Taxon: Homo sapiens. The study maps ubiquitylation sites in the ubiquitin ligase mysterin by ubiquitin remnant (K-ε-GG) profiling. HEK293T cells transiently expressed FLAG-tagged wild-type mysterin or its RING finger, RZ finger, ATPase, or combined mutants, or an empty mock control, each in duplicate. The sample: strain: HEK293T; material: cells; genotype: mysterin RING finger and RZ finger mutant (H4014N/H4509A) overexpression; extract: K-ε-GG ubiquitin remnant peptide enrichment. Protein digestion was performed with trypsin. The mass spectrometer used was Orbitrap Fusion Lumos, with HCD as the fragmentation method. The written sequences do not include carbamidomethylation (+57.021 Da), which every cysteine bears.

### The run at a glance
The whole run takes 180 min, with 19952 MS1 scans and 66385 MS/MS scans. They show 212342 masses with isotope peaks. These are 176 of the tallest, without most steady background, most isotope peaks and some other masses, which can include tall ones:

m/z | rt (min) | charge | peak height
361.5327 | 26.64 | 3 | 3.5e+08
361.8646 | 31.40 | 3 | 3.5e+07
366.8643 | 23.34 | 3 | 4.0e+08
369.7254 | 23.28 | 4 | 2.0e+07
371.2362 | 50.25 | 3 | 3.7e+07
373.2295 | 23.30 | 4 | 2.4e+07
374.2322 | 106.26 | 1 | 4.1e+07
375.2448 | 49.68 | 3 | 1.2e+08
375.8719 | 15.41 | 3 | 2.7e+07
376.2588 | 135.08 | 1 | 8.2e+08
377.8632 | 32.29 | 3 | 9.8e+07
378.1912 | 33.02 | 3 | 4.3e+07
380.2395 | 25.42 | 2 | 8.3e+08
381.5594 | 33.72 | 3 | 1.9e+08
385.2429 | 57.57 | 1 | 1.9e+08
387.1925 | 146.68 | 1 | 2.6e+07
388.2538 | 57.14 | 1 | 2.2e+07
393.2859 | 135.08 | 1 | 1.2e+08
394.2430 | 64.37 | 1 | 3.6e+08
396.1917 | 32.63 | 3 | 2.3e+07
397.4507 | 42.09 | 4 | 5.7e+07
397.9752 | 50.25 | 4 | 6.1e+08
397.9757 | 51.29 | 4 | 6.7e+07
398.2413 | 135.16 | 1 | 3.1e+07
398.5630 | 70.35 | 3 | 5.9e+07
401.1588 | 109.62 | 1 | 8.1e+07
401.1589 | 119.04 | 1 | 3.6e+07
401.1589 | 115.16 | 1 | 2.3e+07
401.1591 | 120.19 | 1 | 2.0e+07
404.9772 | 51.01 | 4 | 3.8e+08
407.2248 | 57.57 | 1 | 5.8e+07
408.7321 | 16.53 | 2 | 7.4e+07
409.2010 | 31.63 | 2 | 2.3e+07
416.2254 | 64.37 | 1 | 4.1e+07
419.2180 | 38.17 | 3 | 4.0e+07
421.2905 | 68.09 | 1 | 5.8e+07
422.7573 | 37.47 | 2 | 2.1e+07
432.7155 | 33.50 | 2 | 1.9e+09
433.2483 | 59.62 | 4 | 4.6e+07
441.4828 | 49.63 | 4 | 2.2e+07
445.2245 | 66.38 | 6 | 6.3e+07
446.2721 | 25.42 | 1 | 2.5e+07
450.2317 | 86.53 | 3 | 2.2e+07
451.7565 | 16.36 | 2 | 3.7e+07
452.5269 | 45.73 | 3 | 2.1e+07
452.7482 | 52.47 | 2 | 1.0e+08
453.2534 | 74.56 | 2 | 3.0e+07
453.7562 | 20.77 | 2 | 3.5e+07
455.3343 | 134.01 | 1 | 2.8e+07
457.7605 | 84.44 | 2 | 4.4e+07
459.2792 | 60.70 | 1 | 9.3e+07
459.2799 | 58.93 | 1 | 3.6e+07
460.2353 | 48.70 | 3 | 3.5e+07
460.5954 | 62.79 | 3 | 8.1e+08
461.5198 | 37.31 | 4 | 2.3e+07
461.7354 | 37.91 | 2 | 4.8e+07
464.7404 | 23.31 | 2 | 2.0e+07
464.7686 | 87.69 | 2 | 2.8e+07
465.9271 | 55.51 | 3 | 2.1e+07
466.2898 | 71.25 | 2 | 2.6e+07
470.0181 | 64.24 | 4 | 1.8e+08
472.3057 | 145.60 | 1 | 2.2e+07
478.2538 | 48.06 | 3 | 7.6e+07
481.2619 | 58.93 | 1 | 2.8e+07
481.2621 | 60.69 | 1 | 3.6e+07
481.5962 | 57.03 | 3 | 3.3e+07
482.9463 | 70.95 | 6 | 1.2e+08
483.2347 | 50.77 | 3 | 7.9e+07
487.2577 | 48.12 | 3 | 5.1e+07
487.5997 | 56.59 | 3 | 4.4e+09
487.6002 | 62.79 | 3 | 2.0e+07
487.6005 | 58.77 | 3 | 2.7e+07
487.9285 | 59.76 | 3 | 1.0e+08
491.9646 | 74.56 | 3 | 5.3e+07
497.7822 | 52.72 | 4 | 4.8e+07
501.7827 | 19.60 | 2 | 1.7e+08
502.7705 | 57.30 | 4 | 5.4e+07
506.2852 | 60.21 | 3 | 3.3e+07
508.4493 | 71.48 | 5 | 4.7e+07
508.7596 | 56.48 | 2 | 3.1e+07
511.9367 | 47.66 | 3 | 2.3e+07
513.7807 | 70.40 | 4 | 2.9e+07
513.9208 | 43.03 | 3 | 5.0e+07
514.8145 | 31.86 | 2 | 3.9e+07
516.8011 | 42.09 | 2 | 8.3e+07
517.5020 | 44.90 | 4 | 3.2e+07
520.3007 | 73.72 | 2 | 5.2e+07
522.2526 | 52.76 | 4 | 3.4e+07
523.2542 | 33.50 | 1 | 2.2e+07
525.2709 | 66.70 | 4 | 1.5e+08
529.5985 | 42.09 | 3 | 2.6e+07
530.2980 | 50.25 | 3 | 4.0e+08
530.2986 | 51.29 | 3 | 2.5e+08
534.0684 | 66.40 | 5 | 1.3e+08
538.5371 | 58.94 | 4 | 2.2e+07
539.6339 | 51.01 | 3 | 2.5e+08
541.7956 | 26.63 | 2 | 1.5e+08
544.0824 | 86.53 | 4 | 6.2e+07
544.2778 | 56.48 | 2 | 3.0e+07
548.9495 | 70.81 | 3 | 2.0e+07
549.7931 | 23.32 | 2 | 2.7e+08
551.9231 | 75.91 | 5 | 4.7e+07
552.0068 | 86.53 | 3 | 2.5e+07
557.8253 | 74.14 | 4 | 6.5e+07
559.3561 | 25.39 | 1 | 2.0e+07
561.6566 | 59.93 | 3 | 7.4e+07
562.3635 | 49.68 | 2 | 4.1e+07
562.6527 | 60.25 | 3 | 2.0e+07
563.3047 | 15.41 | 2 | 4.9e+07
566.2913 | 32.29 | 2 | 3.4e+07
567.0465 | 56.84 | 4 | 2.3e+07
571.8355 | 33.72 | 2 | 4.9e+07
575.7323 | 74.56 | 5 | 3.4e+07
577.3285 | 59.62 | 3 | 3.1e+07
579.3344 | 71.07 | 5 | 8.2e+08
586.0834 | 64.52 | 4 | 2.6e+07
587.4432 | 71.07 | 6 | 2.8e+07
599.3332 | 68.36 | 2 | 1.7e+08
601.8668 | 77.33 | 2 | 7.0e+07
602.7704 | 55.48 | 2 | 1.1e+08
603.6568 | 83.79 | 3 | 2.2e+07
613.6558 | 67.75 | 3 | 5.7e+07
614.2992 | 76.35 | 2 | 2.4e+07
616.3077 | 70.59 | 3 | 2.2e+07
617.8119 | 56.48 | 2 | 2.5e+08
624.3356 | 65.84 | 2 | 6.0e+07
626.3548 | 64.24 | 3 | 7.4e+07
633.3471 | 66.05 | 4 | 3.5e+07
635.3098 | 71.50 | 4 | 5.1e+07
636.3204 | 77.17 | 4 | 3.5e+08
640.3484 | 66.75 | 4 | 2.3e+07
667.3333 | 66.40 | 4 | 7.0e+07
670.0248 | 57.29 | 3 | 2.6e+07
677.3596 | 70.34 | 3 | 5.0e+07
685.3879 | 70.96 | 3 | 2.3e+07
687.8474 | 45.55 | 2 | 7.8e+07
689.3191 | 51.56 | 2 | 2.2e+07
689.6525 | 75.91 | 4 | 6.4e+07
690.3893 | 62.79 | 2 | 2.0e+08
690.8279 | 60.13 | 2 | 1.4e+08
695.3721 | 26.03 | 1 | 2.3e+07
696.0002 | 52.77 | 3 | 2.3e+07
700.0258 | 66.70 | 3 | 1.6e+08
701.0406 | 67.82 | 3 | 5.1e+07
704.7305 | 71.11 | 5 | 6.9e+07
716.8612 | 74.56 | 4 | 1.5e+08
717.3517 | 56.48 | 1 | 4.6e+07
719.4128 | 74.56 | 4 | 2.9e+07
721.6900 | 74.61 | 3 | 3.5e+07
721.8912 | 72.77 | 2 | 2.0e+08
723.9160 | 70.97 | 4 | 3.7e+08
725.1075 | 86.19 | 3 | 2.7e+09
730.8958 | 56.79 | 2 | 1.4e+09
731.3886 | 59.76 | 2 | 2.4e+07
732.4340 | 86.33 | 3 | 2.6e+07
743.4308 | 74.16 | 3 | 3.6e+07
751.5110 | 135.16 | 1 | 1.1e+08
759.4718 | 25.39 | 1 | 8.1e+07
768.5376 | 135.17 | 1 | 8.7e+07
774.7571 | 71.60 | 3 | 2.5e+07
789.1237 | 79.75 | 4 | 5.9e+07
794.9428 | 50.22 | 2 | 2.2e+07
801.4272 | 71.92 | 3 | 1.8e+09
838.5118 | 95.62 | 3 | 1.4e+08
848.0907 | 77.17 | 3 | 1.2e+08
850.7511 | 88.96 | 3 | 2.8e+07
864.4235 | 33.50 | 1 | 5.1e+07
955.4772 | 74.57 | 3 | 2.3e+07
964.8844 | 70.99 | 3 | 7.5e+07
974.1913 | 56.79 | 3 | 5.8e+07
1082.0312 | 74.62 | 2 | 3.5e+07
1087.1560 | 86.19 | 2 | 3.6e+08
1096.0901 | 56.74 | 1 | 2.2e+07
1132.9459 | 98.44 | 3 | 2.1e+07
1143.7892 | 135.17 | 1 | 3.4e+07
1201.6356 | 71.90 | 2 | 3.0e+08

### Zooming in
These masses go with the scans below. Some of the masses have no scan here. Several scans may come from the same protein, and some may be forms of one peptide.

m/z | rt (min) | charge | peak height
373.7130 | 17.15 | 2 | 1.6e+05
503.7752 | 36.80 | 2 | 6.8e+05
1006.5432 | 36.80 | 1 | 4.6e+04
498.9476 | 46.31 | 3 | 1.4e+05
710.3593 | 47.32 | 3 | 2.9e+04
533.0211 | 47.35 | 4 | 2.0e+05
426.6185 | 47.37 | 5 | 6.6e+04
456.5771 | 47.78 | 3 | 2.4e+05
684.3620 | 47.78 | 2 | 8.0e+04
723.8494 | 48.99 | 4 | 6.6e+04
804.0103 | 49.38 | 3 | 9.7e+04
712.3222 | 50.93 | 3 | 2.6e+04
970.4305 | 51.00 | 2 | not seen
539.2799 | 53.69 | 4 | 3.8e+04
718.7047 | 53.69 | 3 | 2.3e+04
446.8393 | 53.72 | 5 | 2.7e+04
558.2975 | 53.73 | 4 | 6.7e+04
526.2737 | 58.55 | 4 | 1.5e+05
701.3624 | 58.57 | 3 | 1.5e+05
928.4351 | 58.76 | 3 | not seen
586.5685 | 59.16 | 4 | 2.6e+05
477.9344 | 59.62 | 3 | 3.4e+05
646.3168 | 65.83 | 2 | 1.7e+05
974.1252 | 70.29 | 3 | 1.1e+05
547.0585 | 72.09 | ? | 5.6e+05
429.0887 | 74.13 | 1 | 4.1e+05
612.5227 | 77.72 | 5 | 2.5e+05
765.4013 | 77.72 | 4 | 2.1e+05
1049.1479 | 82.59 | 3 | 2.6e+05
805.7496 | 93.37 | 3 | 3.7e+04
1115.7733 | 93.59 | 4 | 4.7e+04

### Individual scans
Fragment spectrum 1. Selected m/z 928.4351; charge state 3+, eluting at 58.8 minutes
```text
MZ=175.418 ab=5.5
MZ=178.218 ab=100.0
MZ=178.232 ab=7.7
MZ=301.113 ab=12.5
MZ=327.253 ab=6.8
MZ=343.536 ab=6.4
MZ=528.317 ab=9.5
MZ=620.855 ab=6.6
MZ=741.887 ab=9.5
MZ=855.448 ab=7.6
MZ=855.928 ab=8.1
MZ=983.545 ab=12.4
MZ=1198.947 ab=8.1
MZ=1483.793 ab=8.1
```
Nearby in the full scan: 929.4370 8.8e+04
Fragment annotation: 528.32 is y5, 983.55 is y10, 741.89 is y13++ +PK(+114.04)C, 301.11 is b3 +DGQ
Proposed peptides: {"DGQVQCLNCPEPK(+114.04)CPSVATPGQVK": 0.60}

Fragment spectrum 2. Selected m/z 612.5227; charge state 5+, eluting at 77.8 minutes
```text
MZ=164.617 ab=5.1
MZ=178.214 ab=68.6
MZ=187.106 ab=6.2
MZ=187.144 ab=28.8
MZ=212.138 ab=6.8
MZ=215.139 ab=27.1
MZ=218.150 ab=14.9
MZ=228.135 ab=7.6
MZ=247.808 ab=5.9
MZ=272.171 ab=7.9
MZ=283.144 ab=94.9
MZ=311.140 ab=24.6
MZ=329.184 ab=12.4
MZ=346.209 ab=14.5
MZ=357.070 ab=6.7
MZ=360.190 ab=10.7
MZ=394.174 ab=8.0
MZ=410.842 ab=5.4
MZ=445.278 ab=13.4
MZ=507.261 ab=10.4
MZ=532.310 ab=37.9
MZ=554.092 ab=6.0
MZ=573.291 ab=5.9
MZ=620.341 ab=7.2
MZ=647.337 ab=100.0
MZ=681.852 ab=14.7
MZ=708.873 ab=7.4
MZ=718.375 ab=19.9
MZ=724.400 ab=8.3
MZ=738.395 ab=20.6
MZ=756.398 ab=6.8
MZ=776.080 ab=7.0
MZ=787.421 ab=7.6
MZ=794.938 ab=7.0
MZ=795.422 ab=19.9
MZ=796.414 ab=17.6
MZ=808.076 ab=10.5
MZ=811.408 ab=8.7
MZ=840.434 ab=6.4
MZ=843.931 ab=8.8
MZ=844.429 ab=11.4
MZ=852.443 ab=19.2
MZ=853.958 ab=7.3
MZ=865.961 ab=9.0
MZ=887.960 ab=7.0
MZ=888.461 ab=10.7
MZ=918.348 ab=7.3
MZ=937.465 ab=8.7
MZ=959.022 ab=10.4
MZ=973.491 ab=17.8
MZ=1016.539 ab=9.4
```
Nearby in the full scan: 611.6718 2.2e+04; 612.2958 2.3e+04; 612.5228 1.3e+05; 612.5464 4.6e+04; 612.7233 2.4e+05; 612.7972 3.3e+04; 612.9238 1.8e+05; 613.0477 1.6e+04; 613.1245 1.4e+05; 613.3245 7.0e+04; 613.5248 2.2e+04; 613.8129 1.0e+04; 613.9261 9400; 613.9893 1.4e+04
Fragment annotation: 218.15 is y2 +AK, 346.21 is y3 +Q, 445.28 is y4 +V, 532.31 is y5 +S, 647.34 is y6 +D, 718.38 is y7 +A, 311.14 is b2 +FY, 329.18 is y3-NH3, 394.17 is b3-H2O, 507.26 is b4-H2O, 620.34 is b5-H2O, 283.14 is a2, 187.11 is int(SV), 187.14 is int(TL-CO), 215.14 is int(TL), 228.14 is int(LN)
Proposed peptides: {"FYTLIPHDFGMK(+114.04)KPPLLNNADSVQAK": 0.45, "FYTLIPHDFGMKK(+114.04)PPLLNNADSVQAK": 0.45}
Positional isomers that this scan does not fully resolve.

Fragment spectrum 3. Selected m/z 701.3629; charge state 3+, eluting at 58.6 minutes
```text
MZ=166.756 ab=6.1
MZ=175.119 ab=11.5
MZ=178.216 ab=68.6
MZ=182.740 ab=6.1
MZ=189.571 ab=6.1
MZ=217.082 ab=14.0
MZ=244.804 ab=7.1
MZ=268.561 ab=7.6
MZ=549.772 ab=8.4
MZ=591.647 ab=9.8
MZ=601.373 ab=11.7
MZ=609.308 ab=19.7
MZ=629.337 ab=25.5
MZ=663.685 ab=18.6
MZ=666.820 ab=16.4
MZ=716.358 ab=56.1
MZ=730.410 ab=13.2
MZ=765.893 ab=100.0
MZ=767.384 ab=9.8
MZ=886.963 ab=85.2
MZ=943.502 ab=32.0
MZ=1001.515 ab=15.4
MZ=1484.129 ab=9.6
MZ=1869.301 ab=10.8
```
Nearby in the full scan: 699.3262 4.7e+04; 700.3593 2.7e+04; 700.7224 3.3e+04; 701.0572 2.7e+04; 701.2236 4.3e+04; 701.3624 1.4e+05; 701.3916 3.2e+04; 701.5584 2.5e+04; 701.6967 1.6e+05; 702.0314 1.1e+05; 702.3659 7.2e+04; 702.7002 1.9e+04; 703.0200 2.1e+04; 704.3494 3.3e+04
Fragment annotation: 175.12 is y1 +R, 601.37 is y5, 730.41 is y6 +E, 609.31 is y10++, 666.82 is y11++ +D, 716.36 is y12++ +V, 765.89 is y13++ +V, 886.96 is y14++ +K(+114.04), 591.65 is y14+++, 943.50 is y15++ +I, 629.34 is y15+++, 217.08 is b2 +TD
Proposed peptides: {"TDIK(+114.04)VVDRDSEEAEIIR": 0.99}

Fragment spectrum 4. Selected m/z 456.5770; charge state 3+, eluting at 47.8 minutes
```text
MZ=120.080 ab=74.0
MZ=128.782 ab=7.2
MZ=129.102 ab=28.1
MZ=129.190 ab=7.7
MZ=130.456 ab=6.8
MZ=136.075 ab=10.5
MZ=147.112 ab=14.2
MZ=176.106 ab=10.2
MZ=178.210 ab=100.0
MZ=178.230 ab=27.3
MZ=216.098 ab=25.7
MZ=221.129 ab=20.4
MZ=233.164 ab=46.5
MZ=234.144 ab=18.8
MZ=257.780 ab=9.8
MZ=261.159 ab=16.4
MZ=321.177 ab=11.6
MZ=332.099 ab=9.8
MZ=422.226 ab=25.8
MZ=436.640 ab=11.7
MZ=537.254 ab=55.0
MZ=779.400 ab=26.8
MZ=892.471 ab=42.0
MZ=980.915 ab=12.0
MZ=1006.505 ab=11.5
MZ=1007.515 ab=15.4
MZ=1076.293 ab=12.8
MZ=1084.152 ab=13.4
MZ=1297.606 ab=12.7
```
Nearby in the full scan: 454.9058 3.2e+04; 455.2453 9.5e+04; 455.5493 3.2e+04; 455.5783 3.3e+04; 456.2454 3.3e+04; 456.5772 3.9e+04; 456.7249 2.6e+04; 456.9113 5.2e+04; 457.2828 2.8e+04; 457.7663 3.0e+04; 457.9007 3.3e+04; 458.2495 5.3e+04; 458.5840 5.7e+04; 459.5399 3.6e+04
Fragment annotation: 147.11 is y1 +K, 234.14 is y2 +S, 321.18 is y3 +S, 422.23 is y4 +T, 537.25 is y5 +D, 779.40 is y6 +K(+114.04), 892.47 is y7 +L, 1006.51 is y8 +N, 261.16 is b2 +LF, 129.10 is y1-H2O, 233.16 is a2, 216.10 is int(TN), 120.08 is Imm-F
Proposed peptides: {"LFTNLK(+114.04)DTSSK": 0.99}

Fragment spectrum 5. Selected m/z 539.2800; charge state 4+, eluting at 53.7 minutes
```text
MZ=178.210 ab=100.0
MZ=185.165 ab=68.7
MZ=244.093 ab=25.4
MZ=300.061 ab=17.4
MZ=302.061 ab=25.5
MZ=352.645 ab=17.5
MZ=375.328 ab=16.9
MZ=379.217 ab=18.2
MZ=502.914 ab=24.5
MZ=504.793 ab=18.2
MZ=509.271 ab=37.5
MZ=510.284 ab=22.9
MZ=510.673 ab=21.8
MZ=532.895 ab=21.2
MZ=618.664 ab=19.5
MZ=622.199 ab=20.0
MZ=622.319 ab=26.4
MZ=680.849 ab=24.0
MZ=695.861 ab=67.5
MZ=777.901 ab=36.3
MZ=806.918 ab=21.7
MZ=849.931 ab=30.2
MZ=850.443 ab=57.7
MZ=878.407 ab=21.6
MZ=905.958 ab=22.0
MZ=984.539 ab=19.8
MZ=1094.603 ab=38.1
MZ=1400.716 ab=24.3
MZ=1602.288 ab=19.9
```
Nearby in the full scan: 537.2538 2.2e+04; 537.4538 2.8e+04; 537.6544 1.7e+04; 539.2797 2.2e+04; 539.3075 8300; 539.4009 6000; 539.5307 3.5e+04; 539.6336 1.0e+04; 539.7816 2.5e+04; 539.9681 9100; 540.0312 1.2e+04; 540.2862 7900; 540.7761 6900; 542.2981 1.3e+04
Fragment annotation: 509.27 is y4, 1094.60 is y8, 680.85 is y10++ +HE, 777.90 is y12++ +PP, 849.93 is y14++ +SG, 185.17 is a2
Proposed peptides: {"LVDQSGPPHEPK(+114.04)FVYQAK": 0.90}

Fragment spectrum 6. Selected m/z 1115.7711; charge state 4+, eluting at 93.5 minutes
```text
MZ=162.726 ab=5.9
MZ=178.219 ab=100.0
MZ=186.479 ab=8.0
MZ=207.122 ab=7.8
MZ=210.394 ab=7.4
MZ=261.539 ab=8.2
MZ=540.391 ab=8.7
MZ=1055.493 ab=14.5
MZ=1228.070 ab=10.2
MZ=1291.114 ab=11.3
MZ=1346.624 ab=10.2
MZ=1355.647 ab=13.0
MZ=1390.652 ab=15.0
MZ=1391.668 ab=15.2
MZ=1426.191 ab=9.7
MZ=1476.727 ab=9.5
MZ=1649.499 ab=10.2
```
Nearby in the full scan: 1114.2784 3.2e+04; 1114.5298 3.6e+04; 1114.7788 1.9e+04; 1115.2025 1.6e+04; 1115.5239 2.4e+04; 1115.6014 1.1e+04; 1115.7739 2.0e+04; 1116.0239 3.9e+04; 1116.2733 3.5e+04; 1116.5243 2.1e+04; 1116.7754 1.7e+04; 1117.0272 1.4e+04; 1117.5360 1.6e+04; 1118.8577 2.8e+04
Fragment annotation: 1055.49 is y16++, 1291.11 is y20++, 1390.65 is y22++ +AQ, 1426.19 is y23++ +A, 1476.73 is y24++ +T, 1346.62 is y21-NH3++
Proposed peptides: {"EALKDEYDDLSDLTAAQQETLSDWESQFTFK(+114.04)YHHVGK isolated at M+1": 0.50, "EALKDEYDDLSDLTAAQQETLSDWESQFTFKYHHVGK(+114.04) isolated at M+1": 0.10}
Positional isomers that this scan does not fully resolve.

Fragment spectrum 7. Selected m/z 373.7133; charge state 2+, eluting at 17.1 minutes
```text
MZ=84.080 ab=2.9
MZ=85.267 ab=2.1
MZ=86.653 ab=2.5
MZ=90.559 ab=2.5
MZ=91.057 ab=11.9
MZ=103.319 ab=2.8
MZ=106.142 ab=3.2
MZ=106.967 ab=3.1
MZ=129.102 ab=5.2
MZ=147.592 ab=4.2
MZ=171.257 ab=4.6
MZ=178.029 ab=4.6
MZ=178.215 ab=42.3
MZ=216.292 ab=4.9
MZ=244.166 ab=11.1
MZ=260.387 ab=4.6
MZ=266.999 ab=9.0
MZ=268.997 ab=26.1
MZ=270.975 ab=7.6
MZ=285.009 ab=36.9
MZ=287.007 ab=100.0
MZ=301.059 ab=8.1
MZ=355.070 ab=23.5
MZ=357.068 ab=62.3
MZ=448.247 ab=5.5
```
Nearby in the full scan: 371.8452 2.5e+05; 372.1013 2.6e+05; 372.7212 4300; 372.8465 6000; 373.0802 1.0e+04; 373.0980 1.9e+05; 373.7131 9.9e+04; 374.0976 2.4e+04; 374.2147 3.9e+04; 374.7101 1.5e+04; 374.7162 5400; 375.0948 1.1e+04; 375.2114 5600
Fragment annotation: nothing assigned
Proposed peptides: none found

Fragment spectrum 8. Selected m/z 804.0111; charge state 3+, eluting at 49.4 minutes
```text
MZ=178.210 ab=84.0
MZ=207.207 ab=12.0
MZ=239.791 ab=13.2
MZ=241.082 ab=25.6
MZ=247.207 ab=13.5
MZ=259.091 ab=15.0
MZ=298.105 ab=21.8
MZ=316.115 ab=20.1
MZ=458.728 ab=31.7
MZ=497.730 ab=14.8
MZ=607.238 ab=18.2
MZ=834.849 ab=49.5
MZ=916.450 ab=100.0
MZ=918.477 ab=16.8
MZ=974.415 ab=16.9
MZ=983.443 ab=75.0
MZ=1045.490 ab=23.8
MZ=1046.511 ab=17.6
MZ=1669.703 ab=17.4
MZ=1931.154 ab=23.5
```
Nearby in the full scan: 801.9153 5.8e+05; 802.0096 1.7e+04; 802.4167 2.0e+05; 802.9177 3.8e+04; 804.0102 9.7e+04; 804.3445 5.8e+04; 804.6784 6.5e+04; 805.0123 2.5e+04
Fragment annotation: 916.45 is y7, 458.73 is y7++, 1045.49 is y8 +E, 834.85 is y13++, 983.44 is y16++ +PTV, 316.12 is b3 +EGE, 298.11 is b3-H2O, 974.42 is b9-H2O, 241.08 is int(EE-H2O), 259.09 is int(EE)
Proposed peptides: {"EGEEPTVYSDEEEPK(+114.04)DESAR": 0.90}

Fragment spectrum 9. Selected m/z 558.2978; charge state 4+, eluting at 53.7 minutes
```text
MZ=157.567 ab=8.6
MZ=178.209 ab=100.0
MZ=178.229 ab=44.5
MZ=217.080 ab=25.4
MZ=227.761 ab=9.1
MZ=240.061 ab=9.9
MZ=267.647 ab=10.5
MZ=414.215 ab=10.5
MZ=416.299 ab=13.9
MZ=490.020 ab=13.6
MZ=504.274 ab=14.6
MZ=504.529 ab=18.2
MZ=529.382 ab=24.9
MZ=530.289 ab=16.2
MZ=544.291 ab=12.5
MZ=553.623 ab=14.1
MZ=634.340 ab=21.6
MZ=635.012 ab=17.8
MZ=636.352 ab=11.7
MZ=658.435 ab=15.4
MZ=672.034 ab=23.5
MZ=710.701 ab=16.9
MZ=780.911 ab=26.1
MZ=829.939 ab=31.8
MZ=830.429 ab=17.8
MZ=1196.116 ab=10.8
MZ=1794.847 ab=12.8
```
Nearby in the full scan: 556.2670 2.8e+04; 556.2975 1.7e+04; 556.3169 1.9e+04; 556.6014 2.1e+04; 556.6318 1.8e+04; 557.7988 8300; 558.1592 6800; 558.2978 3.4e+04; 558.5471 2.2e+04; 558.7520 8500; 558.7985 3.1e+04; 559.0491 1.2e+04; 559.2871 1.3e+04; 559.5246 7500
Relative to scan 3, this peptide measures about 128.10 Da heavier. The peaks in common include that scan's b2. Shifted by that mass, divided by the ion's charge: that scan's y13++ to 829.94 (y14++ here), y14+++ to 634.34 (y15+++ here), y15+++ to 672.03 (y16+++ here).
Fragment annotation: 416.30 is y3 +IRK, 529.38 is y4 +I, 658.44 is y5 +E, 829.94 is y14++, 553.62 is y14+++, 634.34 is y15+++ +K(+114.04), 672.03 is y16+++ +I, 217.08 is b2 +TD
Proposed peptides: {"TDIK(+114.04)VVDRDSEEAEIIRK": 0.90}

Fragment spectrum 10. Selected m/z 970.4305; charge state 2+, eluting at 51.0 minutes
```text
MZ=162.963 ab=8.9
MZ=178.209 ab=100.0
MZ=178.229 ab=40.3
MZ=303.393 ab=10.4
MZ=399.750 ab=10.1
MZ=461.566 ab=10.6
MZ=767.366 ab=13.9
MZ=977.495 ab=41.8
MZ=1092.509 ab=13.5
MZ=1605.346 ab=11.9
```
Fragment annotation: 767.37 is y6, 977.50 is y8 +PI, 1092.51 is y9 +D
Proposed peptides: {"GGSDDSSK(+114.04)DPIDVNYEK": 0.60}

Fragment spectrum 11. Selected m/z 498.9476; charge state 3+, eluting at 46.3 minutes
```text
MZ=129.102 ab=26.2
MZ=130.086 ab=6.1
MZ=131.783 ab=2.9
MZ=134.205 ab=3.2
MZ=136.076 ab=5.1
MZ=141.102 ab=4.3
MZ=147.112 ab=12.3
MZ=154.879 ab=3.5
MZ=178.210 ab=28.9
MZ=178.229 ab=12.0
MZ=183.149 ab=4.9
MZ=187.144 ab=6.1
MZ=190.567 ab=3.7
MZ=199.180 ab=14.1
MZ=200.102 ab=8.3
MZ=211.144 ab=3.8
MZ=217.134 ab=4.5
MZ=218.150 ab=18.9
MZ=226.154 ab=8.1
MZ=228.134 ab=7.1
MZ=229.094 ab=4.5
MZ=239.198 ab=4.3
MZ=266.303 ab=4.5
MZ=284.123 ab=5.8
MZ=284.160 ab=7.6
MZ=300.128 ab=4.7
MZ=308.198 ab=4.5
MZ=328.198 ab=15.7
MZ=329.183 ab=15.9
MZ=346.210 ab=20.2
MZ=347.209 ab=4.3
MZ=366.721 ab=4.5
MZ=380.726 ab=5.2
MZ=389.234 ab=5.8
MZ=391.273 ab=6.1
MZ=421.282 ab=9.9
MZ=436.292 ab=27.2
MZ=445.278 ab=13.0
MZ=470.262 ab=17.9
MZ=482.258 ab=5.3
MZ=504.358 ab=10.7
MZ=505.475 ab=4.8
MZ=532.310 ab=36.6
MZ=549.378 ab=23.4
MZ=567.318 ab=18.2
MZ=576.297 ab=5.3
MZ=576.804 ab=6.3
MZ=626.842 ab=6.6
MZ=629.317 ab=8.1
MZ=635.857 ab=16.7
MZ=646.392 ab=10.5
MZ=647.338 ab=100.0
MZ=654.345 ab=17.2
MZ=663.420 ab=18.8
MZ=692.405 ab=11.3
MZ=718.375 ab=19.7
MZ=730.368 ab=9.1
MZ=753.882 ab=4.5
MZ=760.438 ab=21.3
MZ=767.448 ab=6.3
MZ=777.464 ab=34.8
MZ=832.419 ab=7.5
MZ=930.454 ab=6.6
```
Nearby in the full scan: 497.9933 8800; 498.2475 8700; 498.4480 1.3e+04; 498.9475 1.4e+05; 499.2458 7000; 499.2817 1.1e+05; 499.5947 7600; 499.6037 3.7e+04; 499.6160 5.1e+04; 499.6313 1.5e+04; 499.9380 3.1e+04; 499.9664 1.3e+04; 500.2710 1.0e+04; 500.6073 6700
Fragment annotation: 147.11 is y1 +K, 218.15 is y2 +A, 346.21 is y3 +Q, 445.28 is y4 +V, 532.31 is y5 +S, 647.34 is y6 +D, 718.38 is y7 +A, 832.42 is y8 +N, 226.15 is b2 +KP, 436.29 is b4 +PL, 549.38 is b5 +L, 663.42 is b6 +N, 777.46 is b7 +N, 389.23 is b7++, 129.10 is y1-H2O, 130.09 is y1-NH3, 328.20 is y3-H2O, 329.18 is y3-NH3, 646.39 is b6-NH3, 760.44 is b7-NH3, 380.73 is b7-NH3++, 183.15 is int(PL-CO), 200.10 is int(QA), 211.14 is int(PL), 228.13 is int(LN), 229.09 is int(NN), 300.13 is int(NNA), 308.20 is int(PPL), 421.28 is int(PPLL)
Proposed peptides: {"KPPLLNNADSVQAK": 0.99}

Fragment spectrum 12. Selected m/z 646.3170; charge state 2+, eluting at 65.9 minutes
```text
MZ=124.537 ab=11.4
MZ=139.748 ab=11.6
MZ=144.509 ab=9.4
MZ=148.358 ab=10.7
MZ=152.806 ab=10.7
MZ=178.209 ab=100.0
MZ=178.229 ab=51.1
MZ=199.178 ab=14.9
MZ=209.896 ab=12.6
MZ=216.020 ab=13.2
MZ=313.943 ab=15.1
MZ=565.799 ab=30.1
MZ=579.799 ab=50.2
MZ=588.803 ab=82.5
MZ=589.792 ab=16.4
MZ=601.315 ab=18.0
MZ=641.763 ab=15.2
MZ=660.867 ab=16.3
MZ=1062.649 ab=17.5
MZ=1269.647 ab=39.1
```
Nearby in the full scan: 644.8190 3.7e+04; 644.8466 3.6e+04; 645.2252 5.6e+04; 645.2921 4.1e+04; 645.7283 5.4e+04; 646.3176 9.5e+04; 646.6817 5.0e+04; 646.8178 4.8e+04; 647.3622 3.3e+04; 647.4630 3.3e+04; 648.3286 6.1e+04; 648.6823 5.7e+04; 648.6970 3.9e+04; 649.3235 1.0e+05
Fragment annotation: nothing assigned
Proposed peptides: unidentified

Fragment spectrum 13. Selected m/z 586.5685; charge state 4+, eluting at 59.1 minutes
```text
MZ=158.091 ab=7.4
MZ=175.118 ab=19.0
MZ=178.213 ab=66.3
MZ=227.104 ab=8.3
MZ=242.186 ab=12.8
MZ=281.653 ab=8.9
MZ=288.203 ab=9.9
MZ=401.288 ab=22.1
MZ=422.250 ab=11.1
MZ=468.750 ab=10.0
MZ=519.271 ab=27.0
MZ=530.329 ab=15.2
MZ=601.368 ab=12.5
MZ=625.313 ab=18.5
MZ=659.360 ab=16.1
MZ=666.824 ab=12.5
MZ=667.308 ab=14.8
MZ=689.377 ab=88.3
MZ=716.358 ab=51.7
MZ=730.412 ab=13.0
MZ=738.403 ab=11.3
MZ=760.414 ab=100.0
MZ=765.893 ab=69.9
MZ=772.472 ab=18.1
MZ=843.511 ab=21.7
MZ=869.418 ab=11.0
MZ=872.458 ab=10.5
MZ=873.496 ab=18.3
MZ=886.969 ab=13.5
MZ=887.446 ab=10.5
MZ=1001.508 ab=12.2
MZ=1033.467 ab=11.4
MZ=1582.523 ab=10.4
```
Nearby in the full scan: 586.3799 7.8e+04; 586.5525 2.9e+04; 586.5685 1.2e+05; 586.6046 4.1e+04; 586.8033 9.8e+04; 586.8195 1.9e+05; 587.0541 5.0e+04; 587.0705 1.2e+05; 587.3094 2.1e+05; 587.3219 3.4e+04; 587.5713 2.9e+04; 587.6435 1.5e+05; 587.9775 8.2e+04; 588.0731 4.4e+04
Relative to scan 3, the neutral mass is about 241.18 Da heavier. Recurring here: that scan's y1, y5, y6, y11++, y12++, y13++ and y14++.
Fragment annotation: 175.12 is y1 +R, 288.20 is y2 +I, 401.29 is y3 +I, 530.33 is y4 +E, 601.37 is y5 +A, 730.41 is y6 +E, 666.82 is y11++, 716.36 is y12++ +V, 765.89 is y13++ +V, 886.97 is y14++ +K(+114.04), 242.19 is b2 +LK, 158.09 is y1-NH3
Proposed peptides: {"LKTDIK(+114.04)VVDRDSEEAEIIR": 0.98}

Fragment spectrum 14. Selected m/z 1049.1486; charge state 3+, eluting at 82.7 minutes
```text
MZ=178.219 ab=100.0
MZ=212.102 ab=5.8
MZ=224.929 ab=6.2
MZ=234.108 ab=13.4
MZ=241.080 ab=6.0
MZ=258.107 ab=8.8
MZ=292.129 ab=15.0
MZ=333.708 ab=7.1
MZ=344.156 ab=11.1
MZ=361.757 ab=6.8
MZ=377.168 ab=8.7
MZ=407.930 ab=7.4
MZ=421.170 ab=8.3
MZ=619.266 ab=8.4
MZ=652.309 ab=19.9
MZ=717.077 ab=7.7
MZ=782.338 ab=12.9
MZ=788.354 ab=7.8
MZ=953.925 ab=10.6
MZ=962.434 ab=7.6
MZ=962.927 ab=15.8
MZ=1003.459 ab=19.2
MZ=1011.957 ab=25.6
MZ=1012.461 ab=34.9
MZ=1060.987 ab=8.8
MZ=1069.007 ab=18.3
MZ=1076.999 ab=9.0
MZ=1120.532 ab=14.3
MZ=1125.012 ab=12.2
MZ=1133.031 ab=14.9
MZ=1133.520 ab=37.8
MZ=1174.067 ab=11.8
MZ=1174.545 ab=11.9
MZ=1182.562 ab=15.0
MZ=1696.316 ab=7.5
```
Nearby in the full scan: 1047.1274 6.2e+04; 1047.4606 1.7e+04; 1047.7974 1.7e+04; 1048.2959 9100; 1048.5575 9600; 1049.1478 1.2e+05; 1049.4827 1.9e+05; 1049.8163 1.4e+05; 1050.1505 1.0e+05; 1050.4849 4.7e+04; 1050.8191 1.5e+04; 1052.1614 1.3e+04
Fragment annotation: nothing assigned
Proposed peptides: no confident match

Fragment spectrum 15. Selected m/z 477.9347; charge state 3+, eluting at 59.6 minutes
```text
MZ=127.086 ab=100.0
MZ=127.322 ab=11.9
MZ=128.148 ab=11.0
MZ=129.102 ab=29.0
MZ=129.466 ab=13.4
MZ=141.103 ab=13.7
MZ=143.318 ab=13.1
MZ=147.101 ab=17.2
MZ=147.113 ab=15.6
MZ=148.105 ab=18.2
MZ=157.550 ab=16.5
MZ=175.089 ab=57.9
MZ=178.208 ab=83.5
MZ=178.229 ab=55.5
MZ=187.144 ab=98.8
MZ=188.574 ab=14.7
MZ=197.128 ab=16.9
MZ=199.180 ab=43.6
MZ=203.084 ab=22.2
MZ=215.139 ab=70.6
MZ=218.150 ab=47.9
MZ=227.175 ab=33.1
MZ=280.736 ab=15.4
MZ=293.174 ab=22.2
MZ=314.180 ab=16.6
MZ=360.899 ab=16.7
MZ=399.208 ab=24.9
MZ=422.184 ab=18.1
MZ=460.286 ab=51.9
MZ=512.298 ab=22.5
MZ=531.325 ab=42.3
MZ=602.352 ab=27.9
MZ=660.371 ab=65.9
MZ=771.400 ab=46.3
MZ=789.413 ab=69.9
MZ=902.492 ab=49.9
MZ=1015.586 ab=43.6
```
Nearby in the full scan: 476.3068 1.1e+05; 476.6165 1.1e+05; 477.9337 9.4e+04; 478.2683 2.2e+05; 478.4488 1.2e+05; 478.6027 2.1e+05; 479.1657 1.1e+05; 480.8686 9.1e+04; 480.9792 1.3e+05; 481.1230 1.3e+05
Fragment annotation: 147.11 is y1 +K, 218.15 is y2 +A, 460.29 is y3 +K(+114.04), 531.33 is y4 +A, 660.37 is y5 +E, 789.41 is y6 +E, 902.49 is y7 +L, 1015.59 is y8 +L, 203.08 is b2 +AM, 129.10 is y1-H2O, 771.40 is y6-H2O, 399.21 is b4-H2O, 512.30 is b5-H2O, 175.09 is a2, 187.14 is int(TI-CO), 197.13 is int(TI-H2O), 199.18 is int(IL-CO), 215.14 is int(TI), 227.18 is int(IL), 314.18 is int(AK(+114.04))
Proposed peptides: {"AMTILLEEAK(+114.04)AK": 0.99}

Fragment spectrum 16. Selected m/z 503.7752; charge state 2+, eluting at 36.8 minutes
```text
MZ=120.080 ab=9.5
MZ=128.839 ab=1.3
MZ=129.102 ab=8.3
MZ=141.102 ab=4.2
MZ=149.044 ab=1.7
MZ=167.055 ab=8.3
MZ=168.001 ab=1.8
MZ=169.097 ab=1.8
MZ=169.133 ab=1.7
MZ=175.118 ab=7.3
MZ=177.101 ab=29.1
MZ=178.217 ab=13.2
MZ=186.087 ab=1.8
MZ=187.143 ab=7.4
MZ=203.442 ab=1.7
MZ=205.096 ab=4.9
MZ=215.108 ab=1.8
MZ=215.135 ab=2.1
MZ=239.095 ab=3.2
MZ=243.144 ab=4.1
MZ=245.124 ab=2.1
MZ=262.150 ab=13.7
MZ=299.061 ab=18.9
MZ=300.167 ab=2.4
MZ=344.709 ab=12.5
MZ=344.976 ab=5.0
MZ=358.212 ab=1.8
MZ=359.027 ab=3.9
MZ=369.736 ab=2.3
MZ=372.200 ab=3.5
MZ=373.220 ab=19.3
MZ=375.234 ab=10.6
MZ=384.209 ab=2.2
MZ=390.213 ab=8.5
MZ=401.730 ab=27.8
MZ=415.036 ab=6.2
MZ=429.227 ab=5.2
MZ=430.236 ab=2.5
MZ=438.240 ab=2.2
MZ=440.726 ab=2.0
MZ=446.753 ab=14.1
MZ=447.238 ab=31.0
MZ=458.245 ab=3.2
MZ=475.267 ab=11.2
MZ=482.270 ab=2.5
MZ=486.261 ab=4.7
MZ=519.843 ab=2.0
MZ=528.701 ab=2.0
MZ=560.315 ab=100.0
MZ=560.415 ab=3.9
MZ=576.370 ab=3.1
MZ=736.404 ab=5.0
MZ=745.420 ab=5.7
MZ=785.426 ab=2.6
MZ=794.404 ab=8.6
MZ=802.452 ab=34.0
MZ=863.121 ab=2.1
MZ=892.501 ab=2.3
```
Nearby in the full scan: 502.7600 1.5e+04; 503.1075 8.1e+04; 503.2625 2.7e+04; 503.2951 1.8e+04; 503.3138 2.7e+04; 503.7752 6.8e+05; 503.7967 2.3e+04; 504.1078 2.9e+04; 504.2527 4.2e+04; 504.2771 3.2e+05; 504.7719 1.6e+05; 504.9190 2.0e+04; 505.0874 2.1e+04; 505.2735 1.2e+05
Fragment annotation: 175.12 is y1 +R, 262.15 is y2 +S, 375.23 is y3 +L, 560.32 is y5 +GQ, 802.45 is y6 +K(+114.04), 401.73 is y6++, 475.27 is y7++ +F, 205.10 is b2 +GF, 447.24 is b3 +K(+114.04), 245.12 is y2-NH3, 358.21 is y3-NH3, 486.26 is y4-NH3, 243.14 is y4-H2O++, 785.43 is y6-NH3, 429.23 is b3-H2O, 177.10 is a2, 186.09 is int(GQ), 300.17 is int(K(+114.04)G), 390.21 is int(FK(+114.04)), 120.08 is Imm-F
Proposed peptides: {"GFK(+114.04)GQLSR": 0.99}

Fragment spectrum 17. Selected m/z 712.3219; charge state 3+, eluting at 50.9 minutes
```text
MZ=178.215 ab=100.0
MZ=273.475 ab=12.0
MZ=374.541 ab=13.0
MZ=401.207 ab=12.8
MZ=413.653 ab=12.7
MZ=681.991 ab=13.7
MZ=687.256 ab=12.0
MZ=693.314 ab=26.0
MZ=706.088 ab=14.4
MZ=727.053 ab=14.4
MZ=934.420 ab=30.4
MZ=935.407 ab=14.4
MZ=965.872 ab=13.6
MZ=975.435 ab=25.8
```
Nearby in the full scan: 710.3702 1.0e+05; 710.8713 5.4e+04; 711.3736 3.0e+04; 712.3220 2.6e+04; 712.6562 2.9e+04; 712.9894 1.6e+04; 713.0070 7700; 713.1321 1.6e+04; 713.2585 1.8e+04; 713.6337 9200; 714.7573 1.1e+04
Fragment annotation: 693.31 is y5, 934.42 is y8 +PGS, 975.44 is y15++
Proposed peptides: {"ANPYK(+114.04)HFNDPGSPCFNR": 0.60}

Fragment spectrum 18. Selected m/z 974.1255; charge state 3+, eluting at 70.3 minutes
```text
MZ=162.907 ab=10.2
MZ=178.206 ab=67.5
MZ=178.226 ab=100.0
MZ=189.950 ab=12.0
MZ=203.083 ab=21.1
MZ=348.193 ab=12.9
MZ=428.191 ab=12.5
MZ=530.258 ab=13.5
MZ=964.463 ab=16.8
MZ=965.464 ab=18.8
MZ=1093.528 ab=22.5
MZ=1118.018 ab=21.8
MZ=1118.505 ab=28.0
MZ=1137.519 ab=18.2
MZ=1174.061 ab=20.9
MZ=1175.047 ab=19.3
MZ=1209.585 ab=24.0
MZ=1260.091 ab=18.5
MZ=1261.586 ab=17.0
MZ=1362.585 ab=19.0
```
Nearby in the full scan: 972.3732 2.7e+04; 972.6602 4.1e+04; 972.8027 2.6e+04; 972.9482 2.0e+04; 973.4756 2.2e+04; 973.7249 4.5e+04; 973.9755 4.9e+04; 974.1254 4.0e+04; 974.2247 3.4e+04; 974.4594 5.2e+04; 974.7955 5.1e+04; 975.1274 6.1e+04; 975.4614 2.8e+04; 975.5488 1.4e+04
Fragment annotation: 964.46 is y9, 1174.06 is y20++, 1209.59 is y21++ +A, 1260.09 is y22++ +T, 203.08 is b2 +AM, 965.46 is y9 isotope
Proposed peptides: {"AMAQTAIK(+114.04)AMHQAQTMEGCSSPMVVK": 0.60}

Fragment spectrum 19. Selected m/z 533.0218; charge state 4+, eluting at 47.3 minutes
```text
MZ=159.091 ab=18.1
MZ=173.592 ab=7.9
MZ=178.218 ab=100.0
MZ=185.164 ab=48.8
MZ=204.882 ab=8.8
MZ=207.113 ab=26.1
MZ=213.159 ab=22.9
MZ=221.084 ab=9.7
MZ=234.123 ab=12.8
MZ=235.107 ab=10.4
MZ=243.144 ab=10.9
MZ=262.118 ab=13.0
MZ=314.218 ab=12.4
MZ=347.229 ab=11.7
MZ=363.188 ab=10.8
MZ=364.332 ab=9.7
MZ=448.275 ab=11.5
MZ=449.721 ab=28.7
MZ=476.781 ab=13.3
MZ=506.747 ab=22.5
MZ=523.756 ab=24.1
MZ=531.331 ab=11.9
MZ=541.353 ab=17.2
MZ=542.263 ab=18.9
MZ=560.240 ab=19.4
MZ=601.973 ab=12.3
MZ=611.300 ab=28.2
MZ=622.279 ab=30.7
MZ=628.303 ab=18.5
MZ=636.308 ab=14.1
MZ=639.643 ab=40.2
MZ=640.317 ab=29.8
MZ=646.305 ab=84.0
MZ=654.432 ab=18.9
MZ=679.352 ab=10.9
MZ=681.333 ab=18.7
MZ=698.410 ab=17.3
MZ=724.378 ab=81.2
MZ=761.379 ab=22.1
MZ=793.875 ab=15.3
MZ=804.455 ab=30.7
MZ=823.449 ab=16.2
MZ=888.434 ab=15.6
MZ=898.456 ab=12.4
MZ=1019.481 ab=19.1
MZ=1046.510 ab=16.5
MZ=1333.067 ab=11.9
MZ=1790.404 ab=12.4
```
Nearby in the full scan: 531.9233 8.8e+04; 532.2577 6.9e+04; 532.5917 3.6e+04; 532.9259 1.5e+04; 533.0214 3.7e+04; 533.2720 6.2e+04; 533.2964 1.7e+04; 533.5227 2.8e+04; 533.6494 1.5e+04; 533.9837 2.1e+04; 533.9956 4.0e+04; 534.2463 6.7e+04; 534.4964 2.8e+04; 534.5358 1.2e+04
Fragment annotation: 363.19 is y3 +SEK, 646.31 is y6 +PAD, 888.43 is y7 +K(+114.04), 1019.48 is y8 +M, 639.64 is y16+++, 213.16 is b2 +VL, 185.16 is a2, 560.24 is int(PGMHH)
Proposed peptides: {"VLPGMHHPIQMK(+114.04)PADSEK": 0.90}

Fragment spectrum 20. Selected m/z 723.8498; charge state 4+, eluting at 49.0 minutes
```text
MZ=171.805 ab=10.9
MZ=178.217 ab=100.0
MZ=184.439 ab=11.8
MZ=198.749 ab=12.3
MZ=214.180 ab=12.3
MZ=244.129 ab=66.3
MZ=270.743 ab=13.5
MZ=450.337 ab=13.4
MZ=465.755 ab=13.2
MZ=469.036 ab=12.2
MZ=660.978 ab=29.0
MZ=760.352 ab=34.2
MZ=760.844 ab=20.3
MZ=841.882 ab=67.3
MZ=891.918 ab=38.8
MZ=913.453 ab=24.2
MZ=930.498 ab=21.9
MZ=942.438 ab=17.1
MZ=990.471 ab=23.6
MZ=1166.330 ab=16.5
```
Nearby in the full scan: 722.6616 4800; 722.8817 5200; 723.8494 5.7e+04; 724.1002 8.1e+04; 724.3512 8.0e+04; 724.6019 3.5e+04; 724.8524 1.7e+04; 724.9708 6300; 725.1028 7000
Fragment annotation: 930.50 is y8, 465.76 is y8++, 760.35 is y13++, 841.88 is y14++ +Y, 990.47 is y17++ +PTV, 913.45 is b7
Proposed peptides: {"LLK(+114.04)EGEEPTVYSDEEEPKDESARK": 0.60}

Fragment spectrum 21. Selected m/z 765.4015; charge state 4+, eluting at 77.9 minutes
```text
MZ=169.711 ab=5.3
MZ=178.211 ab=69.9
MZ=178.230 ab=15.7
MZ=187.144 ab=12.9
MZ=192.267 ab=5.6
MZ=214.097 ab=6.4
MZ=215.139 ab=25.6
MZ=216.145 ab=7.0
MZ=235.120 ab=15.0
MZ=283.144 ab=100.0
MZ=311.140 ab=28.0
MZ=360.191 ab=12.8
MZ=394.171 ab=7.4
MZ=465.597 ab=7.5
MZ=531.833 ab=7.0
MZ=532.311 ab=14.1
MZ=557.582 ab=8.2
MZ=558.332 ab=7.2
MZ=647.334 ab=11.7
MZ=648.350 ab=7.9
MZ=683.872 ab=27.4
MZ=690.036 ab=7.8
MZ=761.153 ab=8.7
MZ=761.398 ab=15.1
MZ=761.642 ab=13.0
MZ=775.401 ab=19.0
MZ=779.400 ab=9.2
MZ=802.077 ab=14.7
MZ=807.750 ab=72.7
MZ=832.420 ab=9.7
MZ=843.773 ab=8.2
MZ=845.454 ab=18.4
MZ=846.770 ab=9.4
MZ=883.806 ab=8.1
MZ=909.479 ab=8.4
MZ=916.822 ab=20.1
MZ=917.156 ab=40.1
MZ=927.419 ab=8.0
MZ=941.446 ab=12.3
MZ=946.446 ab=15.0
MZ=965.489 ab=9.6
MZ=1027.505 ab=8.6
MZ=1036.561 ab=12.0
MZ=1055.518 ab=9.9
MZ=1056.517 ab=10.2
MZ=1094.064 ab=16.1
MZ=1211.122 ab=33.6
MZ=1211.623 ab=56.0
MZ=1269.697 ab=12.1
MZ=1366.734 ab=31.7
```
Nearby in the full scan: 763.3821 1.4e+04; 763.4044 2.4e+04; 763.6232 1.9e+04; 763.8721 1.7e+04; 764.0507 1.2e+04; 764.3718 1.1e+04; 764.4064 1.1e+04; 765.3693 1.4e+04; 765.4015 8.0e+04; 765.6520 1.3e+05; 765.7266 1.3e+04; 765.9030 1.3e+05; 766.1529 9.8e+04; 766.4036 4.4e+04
Fragment annotation: 532.31 is y5, 647.33 is y6 +D, 832.42 is y8 +NA, 1269.70 is y12, 1366.73 is y13 +P, 683.87 is y13++, 1036.56 is y18++, 1094.06 is y19++ +D, 775.40 is y20+++ +H, 1211.12 is y21++ +P, 807.75 is y21+++, 845.45 is y22+++ +I, 916.82 is y24+++ +TL, 311.14 is b2 +FY, 283.14 is a2, 761.15 is parent-NH3++++, 187.14 is int(TL-CO), 215.14 is int(TL), 235.12 is int(PH), 761.40 is parent-NH3++++ isotope, 761.64 is parent-NH3++++ 2nd isotope, 917.16 is y24+++ isotope, 1211.62 is y21++ isotope
Proposed peptides: {"FYTLIPHDFGMK(+114.04)KPPLLNNADSVQAK": 0.45, "FYTLIPHDFGMKK(+114.04)PPLLNNADSVQAK": 0.45}
Positional isomers that this scan does not fully resolve.

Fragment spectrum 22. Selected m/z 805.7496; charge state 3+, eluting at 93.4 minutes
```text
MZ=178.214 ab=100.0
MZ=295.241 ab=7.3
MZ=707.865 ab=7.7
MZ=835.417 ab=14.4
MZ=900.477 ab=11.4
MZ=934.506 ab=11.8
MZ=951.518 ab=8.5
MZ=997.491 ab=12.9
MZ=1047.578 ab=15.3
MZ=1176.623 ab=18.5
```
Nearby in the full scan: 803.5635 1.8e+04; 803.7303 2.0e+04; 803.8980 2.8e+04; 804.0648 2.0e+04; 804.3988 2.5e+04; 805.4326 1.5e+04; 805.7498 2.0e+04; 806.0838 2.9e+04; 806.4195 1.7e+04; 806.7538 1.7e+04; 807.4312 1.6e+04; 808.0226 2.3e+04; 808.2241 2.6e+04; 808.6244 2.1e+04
Fragment annotation: 835.42 is y7, 934.51 is y8 +V, 1047.58 is y9 +L, 1176.62 is y10 +E, 900.48 is y15++, 997.49 is b10
Proposed peptides: {"CPSVATPGQVK(+114.04)ELVEAELFAR": 0.90}

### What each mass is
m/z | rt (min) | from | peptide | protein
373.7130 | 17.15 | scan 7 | unassigned | -
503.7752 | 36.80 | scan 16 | GFK(+114.04)GQLSR | YIPF3
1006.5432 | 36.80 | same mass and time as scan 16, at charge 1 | GFK(+114.04)GQLSR | YIPF3
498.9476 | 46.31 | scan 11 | KPPLLNNADSVQAK | PARP1
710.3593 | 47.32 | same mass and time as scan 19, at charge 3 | VLPGMHHPIQMK(+114.04)PADSEK | CELF1
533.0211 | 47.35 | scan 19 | VLPGMHHPIQMK(+114.04)PADSEK | CELF1
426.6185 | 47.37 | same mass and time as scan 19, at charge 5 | VLPGMHHPIQMK(+114.04)PADSEK | CELF1
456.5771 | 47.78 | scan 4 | LFTNLK(+114.04)DTSSK | GAK
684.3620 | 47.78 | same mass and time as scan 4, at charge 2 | LFTNLK(+114.04)DTSSK | GAK
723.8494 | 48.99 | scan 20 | LLK(+114.04)EGEEPTVYSDEEEPKDESARK (uncertain) | PGRMC1, if the peptide is right
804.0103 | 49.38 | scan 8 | EGEEPTVYSDEEEPK(+114.04)DESAR | PGRMC1
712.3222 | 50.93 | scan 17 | ANPYK(+114.04)HFNDPGSPCFNR (uncertain) | RNF14, if the peptide is right
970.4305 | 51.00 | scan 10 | GGSDDSSK(+114.04)DPIDVNYEK (uncertain) | PARP1, if the peptide is right
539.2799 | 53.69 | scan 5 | LVDQSGPPHEPK(+114.04)FVYQAK | ADAR
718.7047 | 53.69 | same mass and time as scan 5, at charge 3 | LVDQSGPPHEPK(+114.04)FVYQAK | ADAR
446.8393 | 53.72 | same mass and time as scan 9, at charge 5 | TDIK(+114.04)VVDRDSEEAEIIRK | PARP1
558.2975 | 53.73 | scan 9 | TDIK(+114.04)VVDRDSEEAEIIRK | PARP1
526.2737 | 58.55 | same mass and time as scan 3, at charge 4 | TDIK(+114.04)VVDRDSEEAEIIR | PARP1
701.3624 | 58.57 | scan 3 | TDIK(+114.04)VVDRDSEEAEIIR | PARP1
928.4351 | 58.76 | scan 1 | DGQVQCLNCPEPK(+114.04)CPSVATPGQVK (uncertain) | RNF14, if the peptide is right
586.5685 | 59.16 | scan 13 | LKTDIK(+114.04)VVDRDSEEAEIIR | PARP1
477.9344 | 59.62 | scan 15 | AMTILLEEAK(+114.04)AK | ADAR
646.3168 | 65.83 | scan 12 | unassigned | -
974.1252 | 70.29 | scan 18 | AMAQTAIK(+114.04)AMHQAQTMEGCSSPMVVK (uncertain) | CELF1, if the peptide is right
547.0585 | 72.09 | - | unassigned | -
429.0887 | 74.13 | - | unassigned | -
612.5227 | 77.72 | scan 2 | FYTLIPHDFGMK(+114.04)KPPLLNNADSVQAK (site uncertain) | PARP1
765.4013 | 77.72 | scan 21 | FYTLIPHDFGMK(+114.04)KPPLLNNADSVQAK (site uncertain) | PARP1
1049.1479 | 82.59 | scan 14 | unassigned | -
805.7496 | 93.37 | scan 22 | CPSVATPGQVK(+114.04)ELVEAELFAR | RNF14
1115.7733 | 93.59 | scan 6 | EALKDEYDDLSDLTAAQQETLSDWESQFTFK(+114.04)YHHVGK isolated at M+1 (only a guess) | PGRMC1, if the peptide is right

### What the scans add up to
- Scans 2, 3, 9, 11, 13 and 21: 5 peptides of Poly [ADP-ribose] polymerase 1 (PARP1, P09874). These scans cover residues 736-761 and 797-816 of its 1014 residues. Scan 10 may belong here too.
- Scans 5 and 15: 2 peptides of Double-stranded RNA-specific adenosine deaminase (ADAR, P55265). These scans cover residues 565-576 and 746-763 of its 1226 residues.